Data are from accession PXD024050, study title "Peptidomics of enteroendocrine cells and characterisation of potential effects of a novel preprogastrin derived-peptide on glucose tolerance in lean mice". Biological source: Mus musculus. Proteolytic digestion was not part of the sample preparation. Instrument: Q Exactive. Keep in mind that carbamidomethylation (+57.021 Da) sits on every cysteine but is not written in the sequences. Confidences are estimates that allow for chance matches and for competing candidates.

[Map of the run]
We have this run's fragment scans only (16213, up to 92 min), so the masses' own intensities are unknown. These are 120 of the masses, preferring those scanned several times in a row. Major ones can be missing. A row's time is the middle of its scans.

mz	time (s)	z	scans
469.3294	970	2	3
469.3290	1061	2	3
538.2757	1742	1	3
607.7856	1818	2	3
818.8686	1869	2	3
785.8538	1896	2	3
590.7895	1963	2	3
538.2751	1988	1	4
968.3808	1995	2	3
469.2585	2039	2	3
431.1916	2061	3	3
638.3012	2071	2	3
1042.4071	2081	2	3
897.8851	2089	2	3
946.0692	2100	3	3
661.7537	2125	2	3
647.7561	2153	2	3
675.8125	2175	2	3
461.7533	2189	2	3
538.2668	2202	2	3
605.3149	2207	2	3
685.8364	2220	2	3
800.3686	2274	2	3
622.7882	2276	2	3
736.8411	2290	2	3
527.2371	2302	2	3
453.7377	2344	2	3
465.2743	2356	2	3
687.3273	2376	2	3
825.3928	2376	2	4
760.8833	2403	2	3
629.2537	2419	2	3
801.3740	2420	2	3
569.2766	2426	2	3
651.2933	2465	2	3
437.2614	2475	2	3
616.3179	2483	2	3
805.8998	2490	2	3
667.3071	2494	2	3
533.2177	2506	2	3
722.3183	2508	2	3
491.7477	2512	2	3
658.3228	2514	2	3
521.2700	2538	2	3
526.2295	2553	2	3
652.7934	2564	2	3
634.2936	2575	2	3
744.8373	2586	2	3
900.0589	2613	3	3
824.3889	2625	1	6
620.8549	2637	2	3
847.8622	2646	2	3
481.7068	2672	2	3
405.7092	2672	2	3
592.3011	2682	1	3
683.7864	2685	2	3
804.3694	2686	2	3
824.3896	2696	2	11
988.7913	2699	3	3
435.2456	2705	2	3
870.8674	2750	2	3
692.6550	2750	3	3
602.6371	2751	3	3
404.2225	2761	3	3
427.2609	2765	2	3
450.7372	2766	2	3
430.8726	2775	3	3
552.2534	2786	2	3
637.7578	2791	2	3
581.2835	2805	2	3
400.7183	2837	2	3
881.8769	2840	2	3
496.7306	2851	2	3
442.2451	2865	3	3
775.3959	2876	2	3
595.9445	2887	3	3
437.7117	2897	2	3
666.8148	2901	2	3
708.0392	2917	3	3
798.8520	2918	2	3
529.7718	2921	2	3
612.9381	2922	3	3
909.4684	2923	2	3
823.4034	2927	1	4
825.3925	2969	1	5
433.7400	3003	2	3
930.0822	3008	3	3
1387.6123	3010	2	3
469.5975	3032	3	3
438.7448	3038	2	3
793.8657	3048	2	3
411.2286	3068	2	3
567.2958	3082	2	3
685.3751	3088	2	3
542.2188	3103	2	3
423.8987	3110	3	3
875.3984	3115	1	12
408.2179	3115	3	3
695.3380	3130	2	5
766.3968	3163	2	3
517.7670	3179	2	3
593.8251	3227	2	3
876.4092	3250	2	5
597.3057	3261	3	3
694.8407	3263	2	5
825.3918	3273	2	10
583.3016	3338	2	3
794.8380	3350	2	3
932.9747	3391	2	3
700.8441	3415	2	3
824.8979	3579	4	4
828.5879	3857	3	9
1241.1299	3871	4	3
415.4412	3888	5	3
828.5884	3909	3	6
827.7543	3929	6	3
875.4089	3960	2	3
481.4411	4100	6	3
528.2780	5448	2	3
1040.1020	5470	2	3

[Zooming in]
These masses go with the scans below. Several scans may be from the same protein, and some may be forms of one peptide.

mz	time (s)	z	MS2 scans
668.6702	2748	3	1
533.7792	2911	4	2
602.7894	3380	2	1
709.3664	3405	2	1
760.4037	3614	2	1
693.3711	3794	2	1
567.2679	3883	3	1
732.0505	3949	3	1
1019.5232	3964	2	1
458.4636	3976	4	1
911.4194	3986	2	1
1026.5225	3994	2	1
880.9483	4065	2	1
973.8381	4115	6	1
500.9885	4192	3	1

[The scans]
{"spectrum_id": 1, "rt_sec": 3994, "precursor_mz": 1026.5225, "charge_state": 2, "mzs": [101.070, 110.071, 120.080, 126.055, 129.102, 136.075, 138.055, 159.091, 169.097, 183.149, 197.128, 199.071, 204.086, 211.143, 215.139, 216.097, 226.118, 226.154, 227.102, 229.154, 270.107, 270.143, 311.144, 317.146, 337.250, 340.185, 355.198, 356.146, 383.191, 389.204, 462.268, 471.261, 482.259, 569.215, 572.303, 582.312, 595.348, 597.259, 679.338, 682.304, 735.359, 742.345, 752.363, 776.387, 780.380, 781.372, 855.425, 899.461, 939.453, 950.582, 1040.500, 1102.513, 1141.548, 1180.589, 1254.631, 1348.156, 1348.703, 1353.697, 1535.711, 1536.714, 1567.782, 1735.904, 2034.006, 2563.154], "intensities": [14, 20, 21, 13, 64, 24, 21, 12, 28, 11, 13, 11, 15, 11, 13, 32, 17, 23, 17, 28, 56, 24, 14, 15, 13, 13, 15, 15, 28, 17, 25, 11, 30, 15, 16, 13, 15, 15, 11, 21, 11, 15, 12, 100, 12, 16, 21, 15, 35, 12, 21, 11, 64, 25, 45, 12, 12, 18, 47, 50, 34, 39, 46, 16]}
Best hit: QSTPGDIVITTYPKSGTTW
How sure: firm
Competing matches: n/a
Protein: Sulfotransferase 1B1 (Sult1b1, Q9QWG7)
What each peak is: 776.387 y7, 1141.548 y10, 270.107 internal PGD, 1254.631 y11, 939.453 y8, 216.097 b2, 482.259 internal PGDIV, 383.191 internal PGDI, 136.075 imm. Y, 682.304 b7-NH3, 1040.500 y9, 1353.697 y12, 572.303 internal PKSGTT, 781.372 b8-NH3, 569.215 b6-NH3, 317.146 b3, 101.070 a1, 780.380 b8-H2O, 159.091 imm. W, 199.071 b2-NH3, 679.338 y6

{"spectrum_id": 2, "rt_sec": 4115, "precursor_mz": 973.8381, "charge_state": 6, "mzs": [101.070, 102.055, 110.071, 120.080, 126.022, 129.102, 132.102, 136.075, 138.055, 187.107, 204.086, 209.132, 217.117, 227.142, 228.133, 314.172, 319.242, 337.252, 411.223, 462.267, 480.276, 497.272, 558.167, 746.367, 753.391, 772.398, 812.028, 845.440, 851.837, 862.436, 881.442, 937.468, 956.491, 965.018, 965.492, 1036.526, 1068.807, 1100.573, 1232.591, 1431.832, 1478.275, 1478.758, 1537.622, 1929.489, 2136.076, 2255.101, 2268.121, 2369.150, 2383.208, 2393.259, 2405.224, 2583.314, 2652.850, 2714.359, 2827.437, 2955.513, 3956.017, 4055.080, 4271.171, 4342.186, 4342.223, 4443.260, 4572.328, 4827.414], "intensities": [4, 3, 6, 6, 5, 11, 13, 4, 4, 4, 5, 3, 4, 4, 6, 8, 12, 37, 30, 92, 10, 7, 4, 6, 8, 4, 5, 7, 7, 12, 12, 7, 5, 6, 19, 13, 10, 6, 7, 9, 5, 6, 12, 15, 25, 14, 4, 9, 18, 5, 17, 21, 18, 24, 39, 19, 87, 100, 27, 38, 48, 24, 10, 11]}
Best hit: no confident match

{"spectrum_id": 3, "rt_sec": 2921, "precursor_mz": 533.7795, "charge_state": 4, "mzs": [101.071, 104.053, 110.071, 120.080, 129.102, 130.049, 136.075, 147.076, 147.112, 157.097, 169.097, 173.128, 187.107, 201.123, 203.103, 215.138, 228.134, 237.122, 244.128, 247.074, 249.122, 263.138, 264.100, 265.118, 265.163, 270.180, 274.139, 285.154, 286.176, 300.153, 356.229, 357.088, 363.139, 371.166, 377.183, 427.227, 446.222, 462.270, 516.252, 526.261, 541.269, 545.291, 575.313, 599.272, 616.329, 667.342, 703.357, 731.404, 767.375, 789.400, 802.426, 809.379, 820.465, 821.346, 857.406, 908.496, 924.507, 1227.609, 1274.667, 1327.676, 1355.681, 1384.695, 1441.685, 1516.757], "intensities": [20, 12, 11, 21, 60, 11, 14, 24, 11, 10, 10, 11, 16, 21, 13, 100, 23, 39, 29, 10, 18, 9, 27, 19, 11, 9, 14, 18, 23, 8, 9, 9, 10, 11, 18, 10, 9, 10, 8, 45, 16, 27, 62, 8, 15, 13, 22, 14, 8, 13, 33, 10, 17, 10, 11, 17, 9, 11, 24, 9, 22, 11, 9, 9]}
Best hit: KTDTVANQGTKQEGVSNQVK
How sure: good
Competing matches: n/a
Protein: Ribosome-binding protein 1 (Rrbp1, Q99PL5)
What each peak is: 575.313 y5, 129.102 y1-H2O, 545.291 b5, 1274.667 y12, 101.071 imm. Q, 616.329 b6, 731.404 y7, 147.112 y1, 356.229 y3-H2O, 446.222 b4, 1516.757 y14, 1441.685 b14-NH3, 300.153 b6-NH3++

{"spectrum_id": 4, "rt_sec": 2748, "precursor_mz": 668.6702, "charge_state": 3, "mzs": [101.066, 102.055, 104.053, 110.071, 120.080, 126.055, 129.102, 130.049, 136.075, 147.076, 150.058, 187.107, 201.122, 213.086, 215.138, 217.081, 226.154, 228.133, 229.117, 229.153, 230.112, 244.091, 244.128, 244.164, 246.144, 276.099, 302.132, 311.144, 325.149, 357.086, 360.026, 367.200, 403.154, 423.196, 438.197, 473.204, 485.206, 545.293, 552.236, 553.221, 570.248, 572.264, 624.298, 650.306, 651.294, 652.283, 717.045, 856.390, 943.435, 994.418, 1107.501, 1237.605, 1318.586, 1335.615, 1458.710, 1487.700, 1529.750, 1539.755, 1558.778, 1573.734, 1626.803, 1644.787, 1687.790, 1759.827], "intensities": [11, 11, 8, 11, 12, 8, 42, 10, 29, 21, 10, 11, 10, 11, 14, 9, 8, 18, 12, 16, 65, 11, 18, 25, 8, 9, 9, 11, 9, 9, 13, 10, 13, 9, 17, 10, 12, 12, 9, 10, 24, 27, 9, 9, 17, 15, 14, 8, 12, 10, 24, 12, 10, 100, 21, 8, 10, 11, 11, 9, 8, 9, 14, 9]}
Best hit: KTDTVANQGTKQEGVSNQV
How sure: good
Competing matches: n/a
Protein: Ribosome-binding protein 1 (Rrbp1, Q99PL5)
What each peak is: 1458.710 b14, 228.133 y2-H2O, 545.293 b5, 229.117 y2-NH3, 102.055 imm. E, 1539.755 b15-H2O, 1558.778 y15, 1626.803 b16-H2O, 246.144 y2

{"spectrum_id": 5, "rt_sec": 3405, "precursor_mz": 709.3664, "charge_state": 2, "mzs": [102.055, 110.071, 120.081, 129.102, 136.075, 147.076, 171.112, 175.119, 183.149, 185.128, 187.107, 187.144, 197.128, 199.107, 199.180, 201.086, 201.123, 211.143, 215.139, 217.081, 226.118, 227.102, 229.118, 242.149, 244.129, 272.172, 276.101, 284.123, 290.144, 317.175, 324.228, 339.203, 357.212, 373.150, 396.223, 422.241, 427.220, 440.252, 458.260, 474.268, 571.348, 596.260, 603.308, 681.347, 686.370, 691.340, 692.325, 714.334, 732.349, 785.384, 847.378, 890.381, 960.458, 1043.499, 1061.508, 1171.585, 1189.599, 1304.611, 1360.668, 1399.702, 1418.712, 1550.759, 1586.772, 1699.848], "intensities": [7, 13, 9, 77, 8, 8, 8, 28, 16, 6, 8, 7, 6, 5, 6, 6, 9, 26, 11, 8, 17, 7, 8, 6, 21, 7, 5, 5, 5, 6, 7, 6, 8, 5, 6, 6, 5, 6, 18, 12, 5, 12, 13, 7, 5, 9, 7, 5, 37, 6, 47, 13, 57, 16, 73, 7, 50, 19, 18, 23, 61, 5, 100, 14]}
Best hit: LDKTLDEEALDR
How sure: good
Competing matches: n/a
Protein: Sulfotransferase 1B1 (Sult1b1, Q9QWG7)
What each peak is: 1061.508 y9, 960.458 y8, 1189.599 y10, 847.378 y7, 732.349 y6, 175.119 y1, 244.129 internal DK, 458.260 b4, 1043.499 y9-H2O, 603.308 y5, 474.268 y4, 215.139 internal TL, 201.123 a2, 357.212 b3, 229.118 b2, 1171.585 y10-H2O, 102.055 imm. E, 187.144 internal TL-CO, 440.252 b4-H2O, 185.128 internal AL, 201.086 internal EA, 339.203 b3-H2O, 197.128 internal TL-H2O, 290.144 y2, 714.334 y6-H2O, 571.348 b5, 686.370 b6

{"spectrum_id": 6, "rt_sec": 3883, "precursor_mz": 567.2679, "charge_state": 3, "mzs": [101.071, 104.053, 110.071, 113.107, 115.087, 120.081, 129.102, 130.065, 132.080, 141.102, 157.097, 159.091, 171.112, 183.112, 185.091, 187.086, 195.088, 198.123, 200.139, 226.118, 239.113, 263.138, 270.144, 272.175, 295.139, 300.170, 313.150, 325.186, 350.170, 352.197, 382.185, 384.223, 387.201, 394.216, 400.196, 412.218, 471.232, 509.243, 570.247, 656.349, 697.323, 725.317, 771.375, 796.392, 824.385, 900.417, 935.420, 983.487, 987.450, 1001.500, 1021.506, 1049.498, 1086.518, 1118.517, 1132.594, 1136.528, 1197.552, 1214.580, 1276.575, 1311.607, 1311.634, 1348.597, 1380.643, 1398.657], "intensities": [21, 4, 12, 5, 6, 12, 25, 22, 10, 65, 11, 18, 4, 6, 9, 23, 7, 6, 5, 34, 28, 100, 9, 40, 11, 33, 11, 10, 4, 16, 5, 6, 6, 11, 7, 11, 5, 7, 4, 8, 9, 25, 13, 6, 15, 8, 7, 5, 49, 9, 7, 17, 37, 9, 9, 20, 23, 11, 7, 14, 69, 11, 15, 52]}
Best hit: THLPTAMMDHSKSPF
How sure: good
Competing matches: n/a
Protein: Sulfotransferase 1B1 (Sult1b1, Q9QWG7)
What each peak is: 263.138 y2, 239.113 b2, 352.197 b3, 120.081 imm. F, 110.071 imm. H, 1348.597 y12, 104.053 imm. M, 350.170 y3
Probable second peptide in the scan: LWSPQVSEDGKAHPF, 3+, precursor 566.61. Ions: 300.170 b2, 387.201 b3, 400.196 y3, 471.232 y4, 656.349 y6, 771.375 y7, 900.417 y8, 987.450 y9, 1086.518 y10, 1214.580 y11, 1311.634 y12, 1398.657 y13

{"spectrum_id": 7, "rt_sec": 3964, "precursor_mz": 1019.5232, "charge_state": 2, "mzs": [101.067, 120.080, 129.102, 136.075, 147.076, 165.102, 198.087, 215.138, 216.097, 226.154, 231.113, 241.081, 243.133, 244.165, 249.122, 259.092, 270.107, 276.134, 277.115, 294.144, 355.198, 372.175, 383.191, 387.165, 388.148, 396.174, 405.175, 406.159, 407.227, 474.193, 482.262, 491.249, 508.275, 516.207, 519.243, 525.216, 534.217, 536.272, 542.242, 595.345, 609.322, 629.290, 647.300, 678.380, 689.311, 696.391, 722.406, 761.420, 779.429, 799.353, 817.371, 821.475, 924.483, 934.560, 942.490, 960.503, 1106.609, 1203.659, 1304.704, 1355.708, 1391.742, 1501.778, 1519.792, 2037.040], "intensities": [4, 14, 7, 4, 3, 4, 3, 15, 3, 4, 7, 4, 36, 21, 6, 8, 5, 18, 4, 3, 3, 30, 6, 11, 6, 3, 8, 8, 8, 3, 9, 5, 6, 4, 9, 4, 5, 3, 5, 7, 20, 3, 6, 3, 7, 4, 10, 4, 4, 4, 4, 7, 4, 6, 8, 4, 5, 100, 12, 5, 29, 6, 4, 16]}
Best hit: IEEFQSTPGDIVITTYPK
How sure: firm
Competing matches: n/a
Protein: Sulfotransferase 1B1 (Sult1b1, Q9QWG7)
What each peak is: 1203.659 y11, 243.133 b2, 372.175 b3, 1391.742 y13, 244.165 y2, 609.322 y5, 276.134 internal FQ, 215.138 a2, 120.080 imm. F, 1304.704 y12, 387.165 internal EFQ-H2O, 722.406 y6, 519.243 b4, 482.262 internal PGDIV, 259.092 internal EE, 405.175 internal EFQ, 407.227 y3, 406.159 internal EEF, 129.102 y1-H2O, 821.475 y7, 595.345 internal PGDIVI, 383.191 internal PGDI, 388.148 internal EEF-H2O, 1501.778 y14-H2O, 508.275 y4, 934.560 y8, 249.122 internal EF-CO, 647.300 b5, 270.107 internal PGD, 1106.609 y10, 491.249 y4-NH3, 534.217 internal EEFQ, 1519.792 y14, 817.371 b7-H2O, 277.115 internal EF, 226.154 y2-H2O, 136.075 imm. Y, 241.081 internal EE-H2O, 216.097 internal QS, 629.290 b5-H2O, 198.087 internal QS-H2O

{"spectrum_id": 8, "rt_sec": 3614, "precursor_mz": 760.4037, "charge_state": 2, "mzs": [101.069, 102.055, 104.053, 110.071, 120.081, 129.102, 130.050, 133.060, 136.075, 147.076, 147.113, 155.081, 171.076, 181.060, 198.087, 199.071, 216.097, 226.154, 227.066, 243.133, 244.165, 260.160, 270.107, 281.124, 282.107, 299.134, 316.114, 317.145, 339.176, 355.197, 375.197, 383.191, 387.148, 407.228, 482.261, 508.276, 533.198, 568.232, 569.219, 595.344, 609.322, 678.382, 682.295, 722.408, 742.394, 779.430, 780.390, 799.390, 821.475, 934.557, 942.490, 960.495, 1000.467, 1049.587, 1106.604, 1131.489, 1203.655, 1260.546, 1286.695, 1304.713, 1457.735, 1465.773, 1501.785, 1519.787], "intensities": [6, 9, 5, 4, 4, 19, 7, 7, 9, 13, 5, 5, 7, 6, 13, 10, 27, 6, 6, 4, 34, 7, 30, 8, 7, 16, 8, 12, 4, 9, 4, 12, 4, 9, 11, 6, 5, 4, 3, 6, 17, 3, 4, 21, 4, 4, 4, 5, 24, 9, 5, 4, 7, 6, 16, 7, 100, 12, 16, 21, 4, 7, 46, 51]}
Compared with scan 7, this peptide measures about 518.24 Da lighter. Shared peaks include that scan's y4, y5, y6, y7, y8, y10, y11 and y12.
Best hit: QSTPGDIVITTYPK
How sure: firm
Competing matches: n/a
Protein: Sulfotransferase 1B1 (Sult1b1, Q9QWG7)
What each peak is: 1203.655 y11, 1519.787 precursor, 244.165 y2, 270.107 internal PGD, 216.097 b2, 821.475 y7, 1304.713 y12, 722.408 y6, 129.102 y1-H2O, 609.322 y5, 1106.604 y10, 1286.695 y12-H2O, 299.134 b3-H2O, 198.087 b2-H2O, 383.191 internal PGDI, 317.145 b3, 482.261 internal PGDIV, 199.071 b2-NH3, 136.075 imm. Y, 407.228 y3, 934.557 y8, 101.069 a1, 1049.587 y9, 226.154 y2-H2O, 595.344 internal PGDIVI, 508.276 y4, 147.113 y1, 155.081 internal PG, 682.295 b7-NH3, 780.390 b8-H2O, 568.232 b6-H2O, 569.219 b6-NH3

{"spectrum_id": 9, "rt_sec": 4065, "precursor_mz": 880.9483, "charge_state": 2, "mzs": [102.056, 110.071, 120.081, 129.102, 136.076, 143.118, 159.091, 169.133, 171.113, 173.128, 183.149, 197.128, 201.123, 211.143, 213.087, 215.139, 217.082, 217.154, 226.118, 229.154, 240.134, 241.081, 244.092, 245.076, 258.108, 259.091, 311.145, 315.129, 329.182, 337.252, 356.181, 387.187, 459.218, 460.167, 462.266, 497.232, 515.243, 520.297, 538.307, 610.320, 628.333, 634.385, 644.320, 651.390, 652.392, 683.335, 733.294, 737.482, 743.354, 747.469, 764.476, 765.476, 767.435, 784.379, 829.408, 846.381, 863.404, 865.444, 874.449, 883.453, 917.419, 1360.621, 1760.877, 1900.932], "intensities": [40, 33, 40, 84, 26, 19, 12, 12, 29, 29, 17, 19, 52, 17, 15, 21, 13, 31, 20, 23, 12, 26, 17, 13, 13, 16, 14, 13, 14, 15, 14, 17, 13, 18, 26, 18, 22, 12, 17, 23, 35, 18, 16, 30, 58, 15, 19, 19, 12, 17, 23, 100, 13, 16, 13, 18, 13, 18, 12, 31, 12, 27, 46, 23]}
Best hit: TVQDALSSVQESDIAVV
How sure: good
Competing matches: n/a
Protein: Apolipoprotein C-III (Apoc3, P33622)
What each peak is: 201.123 b2, 102.056 imm. E, 628.333 b6, 217.154 y2, 883.453 b9-H2O, 173.128 a2, 1360.621 b13, 610.320 b6-H2O, 515.243 b5, 460.167 internal QESD, 497.232 b5-H2O, 387.187 internal DALS, 784.379 b8-H2O, 329.182 b3, 315.129 internal QDA

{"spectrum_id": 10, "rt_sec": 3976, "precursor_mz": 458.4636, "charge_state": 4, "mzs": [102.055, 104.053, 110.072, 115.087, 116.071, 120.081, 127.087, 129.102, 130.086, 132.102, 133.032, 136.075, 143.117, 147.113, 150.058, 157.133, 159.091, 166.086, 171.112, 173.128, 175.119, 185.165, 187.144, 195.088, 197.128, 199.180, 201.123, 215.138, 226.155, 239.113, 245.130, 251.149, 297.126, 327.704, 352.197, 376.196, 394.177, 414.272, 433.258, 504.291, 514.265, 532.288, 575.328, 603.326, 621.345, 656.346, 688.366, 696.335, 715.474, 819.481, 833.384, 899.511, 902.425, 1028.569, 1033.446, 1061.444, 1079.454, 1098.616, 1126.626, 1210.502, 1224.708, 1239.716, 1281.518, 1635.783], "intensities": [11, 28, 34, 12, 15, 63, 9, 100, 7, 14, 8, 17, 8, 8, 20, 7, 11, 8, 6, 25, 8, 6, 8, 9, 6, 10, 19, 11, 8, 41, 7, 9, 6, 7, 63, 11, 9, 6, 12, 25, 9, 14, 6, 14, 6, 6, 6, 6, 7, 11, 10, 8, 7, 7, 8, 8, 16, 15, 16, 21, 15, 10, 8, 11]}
Relative to scan 6, this peptide measures about 131.04 Da heavier. Recurring here: scan 6's b2 and b3. Shifted by that mass: that scan's y2 to 394.177 (y3 here).
Best hit: THLPTAMMDHSKSPFM
How sure: firm
Competing matches: n/a
Protein: Sulfotransferase 1B1 (Sult1b1, Q9QWG7)
What each peak is: 120.081 imm. F, 352.197 b3, 239.113 b2, 110.072 imm. H, 104.053 imm. M, 1210.502 y10, 150.058 y1, 1079.454 y9, 532.288 b5-H2O, 603.326 b6-H2O, 394.177 y3, 1061.444 y9-H2O, 297.126 y2, 696.335 y6

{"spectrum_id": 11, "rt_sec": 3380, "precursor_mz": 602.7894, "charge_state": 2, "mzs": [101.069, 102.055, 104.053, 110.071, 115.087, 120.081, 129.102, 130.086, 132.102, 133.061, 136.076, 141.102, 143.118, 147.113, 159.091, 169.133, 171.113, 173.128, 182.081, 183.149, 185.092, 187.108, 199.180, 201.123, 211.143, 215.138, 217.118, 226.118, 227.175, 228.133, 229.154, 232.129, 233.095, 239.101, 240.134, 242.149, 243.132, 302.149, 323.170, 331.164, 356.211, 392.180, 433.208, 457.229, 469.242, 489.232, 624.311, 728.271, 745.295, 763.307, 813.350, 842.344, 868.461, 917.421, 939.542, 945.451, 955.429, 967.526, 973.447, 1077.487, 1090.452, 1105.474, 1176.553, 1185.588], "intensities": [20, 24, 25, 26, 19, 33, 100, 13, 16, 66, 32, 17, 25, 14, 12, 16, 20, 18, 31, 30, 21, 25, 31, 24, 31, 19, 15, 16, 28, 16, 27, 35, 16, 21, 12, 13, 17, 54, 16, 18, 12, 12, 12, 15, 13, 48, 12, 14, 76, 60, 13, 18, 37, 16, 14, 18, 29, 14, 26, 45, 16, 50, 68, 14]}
Best hit: EMMKENPLVN
How sure: good
Competing matches: n/a
Protein: Sulfotransferase 1B1 (Sult1b1, Q9QWG7)
What each peak is: 745.295 b6-H2O, 133.061 y1, 763.307 b6, 232.129 y2, 955.429 b8-H2O, 973.447 b8, 104.053 imm. M, 102.055 a1, 945.451 a8, 842.344 b7-H2O, 233.095 a2, 469.242 internal KENP

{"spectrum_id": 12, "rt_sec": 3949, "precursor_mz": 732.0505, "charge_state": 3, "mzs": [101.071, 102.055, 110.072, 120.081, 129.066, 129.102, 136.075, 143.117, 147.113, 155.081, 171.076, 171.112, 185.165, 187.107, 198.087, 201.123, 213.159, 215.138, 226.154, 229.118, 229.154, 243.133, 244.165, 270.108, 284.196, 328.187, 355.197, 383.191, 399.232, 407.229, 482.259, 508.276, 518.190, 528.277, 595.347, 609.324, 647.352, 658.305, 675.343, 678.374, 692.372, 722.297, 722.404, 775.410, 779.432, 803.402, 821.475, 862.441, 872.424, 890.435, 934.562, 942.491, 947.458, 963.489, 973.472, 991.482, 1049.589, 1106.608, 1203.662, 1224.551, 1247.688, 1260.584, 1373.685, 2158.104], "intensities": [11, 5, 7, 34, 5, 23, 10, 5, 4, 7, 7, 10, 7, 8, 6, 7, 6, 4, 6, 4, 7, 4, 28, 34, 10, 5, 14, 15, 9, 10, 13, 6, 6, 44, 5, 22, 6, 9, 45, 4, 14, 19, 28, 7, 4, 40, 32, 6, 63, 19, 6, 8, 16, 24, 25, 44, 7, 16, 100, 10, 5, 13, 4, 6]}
Compared with scan 7, the neutral mass is about 156.10 Da heavier. The peaks in common include that scan's y3, y4, y5, y6, y7, y8, y10 and y11. Moved by the same mass: that scan's b2 to 399.232 (b3 here), b3 to 528.277 (b4 here), b4 to 675.343 (b5 here), b5 to 803.402 (b6 here).
Best hit: RIEEFQSTPGDIVITTYPK
How sure: firm
Competing matches: n/a
Protein: Sulfotransferase 1B1 (Sult1b1, Q9QWG7)
What each peak is: 1203.662 y11, 872.424 b7-H2O, 675.343 b5, 991.482 b8, 528.277 b4, 803.402 b6, 270.108 internal PGD, 120.081 imm. F, 821.475 y7, 722.404 y6, 244.165 y2, 973.472 b8-H2O, 963.489 a8, 129.102 y1-H2O, 609.324 y5, 890.435 b7, 1106.608 y10, 383.191 internal PGDI, 482.259 internal PGDIV, 1260.584 b11, 101.071 imm. Q, 407.229 y3, 136.075 imm. Y, 399.232 b3, 1049.589 y9, 155.081 internal PG, 185.165 internal IV-CO, 201.123 internal DI-CO, 775.410 a6, 862.441 a7, 508.276 y4, 934.562 y8, 213.159 internal IV, 647.352 a5, 226.154 y2-H2O, 595.347 internal PGDIVI, 102.055 imm. E, 328.187 internal DIV, 147.113 y1, 229.118 internal DI, 243.133 internal IE, 215.138 internal IT

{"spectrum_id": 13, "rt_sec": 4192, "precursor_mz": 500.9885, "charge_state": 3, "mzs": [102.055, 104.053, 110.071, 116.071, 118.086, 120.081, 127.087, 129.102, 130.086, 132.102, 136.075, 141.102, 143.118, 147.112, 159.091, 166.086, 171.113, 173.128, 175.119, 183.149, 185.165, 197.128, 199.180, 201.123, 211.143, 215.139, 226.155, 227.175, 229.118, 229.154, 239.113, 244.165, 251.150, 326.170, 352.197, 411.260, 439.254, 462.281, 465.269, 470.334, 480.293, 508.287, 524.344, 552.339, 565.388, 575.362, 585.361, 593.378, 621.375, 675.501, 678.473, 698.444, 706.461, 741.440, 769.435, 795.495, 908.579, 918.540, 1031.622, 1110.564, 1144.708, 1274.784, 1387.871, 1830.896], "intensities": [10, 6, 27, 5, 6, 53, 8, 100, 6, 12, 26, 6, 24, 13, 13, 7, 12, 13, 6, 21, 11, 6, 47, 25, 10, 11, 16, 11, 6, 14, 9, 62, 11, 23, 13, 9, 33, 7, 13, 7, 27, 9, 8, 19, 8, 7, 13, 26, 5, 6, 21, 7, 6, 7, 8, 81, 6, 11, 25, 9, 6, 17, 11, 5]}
Best hit: IIKTHLPIDLLPK
How sure: firm
Competing matches: n/a
Protein: Sulfotransferase 1B1 (Sult1b1, Q9QWG7)
What each peak is: 129.102 y1-H2O, 795.495 y7, 244.165 y2, 199.180 a2, 439.254 internal LPID, 110.071 imm. H, 480.293 internal IKTH, 593.378 b5, 1031.622 b9, 326.170 internal PID, 552.339 internal PIDLL, 1274.784 y11, 226.155 y2-H2O, 147.112 y1, 352.197 internal THL, 585.361 y5, 227.175 b2, 1387.871 y12, 575.362 b5-H2O, 698.444 y6, 470.334 y4, 130.086 y1-NH3, 908.579 y8, 706.461 b6, 1144.708 b10

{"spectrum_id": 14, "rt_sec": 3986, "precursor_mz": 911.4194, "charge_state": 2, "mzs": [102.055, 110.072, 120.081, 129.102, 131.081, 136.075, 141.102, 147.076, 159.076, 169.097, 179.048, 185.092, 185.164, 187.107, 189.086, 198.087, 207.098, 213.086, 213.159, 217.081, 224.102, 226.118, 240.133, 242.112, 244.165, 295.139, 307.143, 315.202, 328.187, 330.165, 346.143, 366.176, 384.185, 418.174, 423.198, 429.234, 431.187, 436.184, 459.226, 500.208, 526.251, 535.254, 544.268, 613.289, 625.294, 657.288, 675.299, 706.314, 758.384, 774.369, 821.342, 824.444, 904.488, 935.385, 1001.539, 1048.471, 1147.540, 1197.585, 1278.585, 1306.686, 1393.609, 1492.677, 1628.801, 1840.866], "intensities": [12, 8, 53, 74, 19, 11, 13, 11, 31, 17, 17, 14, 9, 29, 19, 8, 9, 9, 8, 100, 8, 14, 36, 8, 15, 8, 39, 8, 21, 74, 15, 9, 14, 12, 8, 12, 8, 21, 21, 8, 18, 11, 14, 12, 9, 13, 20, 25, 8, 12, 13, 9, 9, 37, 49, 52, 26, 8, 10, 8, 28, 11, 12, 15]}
Best hit: SEIVDMVLNDGNVEKC
How sure: firm
Competing matches: n/a
Protein: Sulfotransferase 1B1 (Sult1b1, Q9QWG7)
What each peak is: 217.081 b2, 330.165 b3, 1048.471 y9, 307.143 y2, 935.385 y8, 1393.609 y12, 1147.540 y10, 706.314 y6, 459.226 internal IVDM, 436.184 y3, 328.187 internal IVD, 675.299 b6, 189.086 a2, 526.251 b5-H2O, 179.048 y1, 346.143 internal VDM, 821.342 y7, 657.288 b6-H2O, 774.369 b7, 429.234 b4, 102.055 imm. E, 418.174 y3-H2O, 535.254 y4, 1492.677 y13, 1278.585 y11, 185.164 internal IV-CO, 213.159 internal IV

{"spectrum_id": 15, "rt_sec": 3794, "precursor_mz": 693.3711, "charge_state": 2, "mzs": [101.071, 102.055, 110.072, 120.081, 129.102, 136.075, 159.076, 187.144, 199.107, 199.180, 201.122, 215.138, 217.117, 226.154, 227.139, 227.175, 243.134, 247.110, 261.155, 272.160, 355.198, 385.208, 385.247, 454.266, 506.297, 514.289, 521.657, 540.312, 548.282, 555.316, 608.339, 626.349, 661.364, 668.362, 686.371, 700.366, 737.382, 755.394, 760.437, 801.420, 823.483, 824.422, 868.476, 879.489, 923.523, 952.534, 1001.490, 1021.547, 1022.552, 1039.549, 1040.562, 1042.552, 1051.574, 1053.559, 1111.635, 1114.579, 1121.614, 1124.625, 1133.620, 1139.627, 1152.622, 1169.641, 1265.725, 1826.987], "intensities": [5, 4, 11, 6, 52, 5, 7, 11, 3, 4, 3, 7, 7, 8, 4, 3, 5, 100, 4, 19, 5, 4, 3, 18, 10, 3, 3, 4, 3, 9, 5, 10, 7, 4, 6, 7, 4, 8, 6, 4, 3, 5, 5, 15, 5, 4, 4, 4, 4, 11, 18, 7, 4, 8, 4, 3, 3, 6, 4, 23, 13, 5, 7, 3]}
Best hit: SAILEATPKEVPM
How sure: firm
Competing matches: n/a
Protein: Ribosome-binding protein 1 (Rrbp1, Q99PL5)
What each peak is: 247.110 y2, 1139.627 b11, 272.160 b3, 1040.562 b10, 454.266 internal PKEV, 700.366 y6, 159.076 b2, 686.371 b7, 355.198 internal PKE, 1022.552 b10-H2O, 102.055 imm. E, 1111.635 a11, 668.362 b7-H2O, 1001.490 y9, 801.420 y7, 514.289 b5, 1121.614 b11-H2O, 1114.579 y10, 385.247 b4

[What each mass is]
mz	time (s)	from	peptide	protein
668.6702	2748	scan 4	KTDTVANQGTKQEGVSNQV	Rrbp1
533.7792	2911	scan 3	KTDTVANQGTKQEGVSNQVK	Rrbp1
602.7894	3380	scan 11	EMMKENPLVN	Sult1b1
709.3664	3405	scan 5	LDKTLDEEALDR	Sult1b1
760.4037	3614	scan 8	QSTPGDIVITTYPK	Sult1b1
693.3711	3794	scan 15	SAILEATPKEVPM	Rrbp1
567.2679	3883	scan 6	THLPTAMMDHSKSPF	Sult1b1
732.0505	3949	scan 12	RIEEFQSTPGDIVITTYPK	Sult1b1
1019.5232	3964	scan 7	IEEFQSTPGDIVITTYPK	Sult1b1
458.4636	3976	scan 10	THLPTAMMDHSKSPFM	Sult1b1
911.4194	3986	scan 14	SEIVDMVLNDGNVEKC	Sult1b1
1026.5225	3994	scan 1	QSTPGDIVITTYPKSGTTW	Sult1b1
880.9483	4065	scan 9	TVQDALSSVQESDIAVV	Apoc3
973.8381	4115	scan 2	not assigned	-
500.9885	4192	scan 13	IIKTHLPIDLLPK	Sult1b1

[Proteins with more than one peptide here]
- Scans 1, 5, 6, 7, 8, 10, 11, 12, 13 and 14: 10 peptides of Sulfotransferase 1B1 (Sult1b1, Q9QWG7). These scans cover residues 30-53, 55-70, 105-117, 212-223, 231-240 and 242-257 of its 299 residues.
- Scans 3, 4 and 15: 3 peptides of Ribosome-binding protein 1 (Rrbp1, Q99PL5). These scans cover residues 167-179 and 742-761 of its 1605 residues.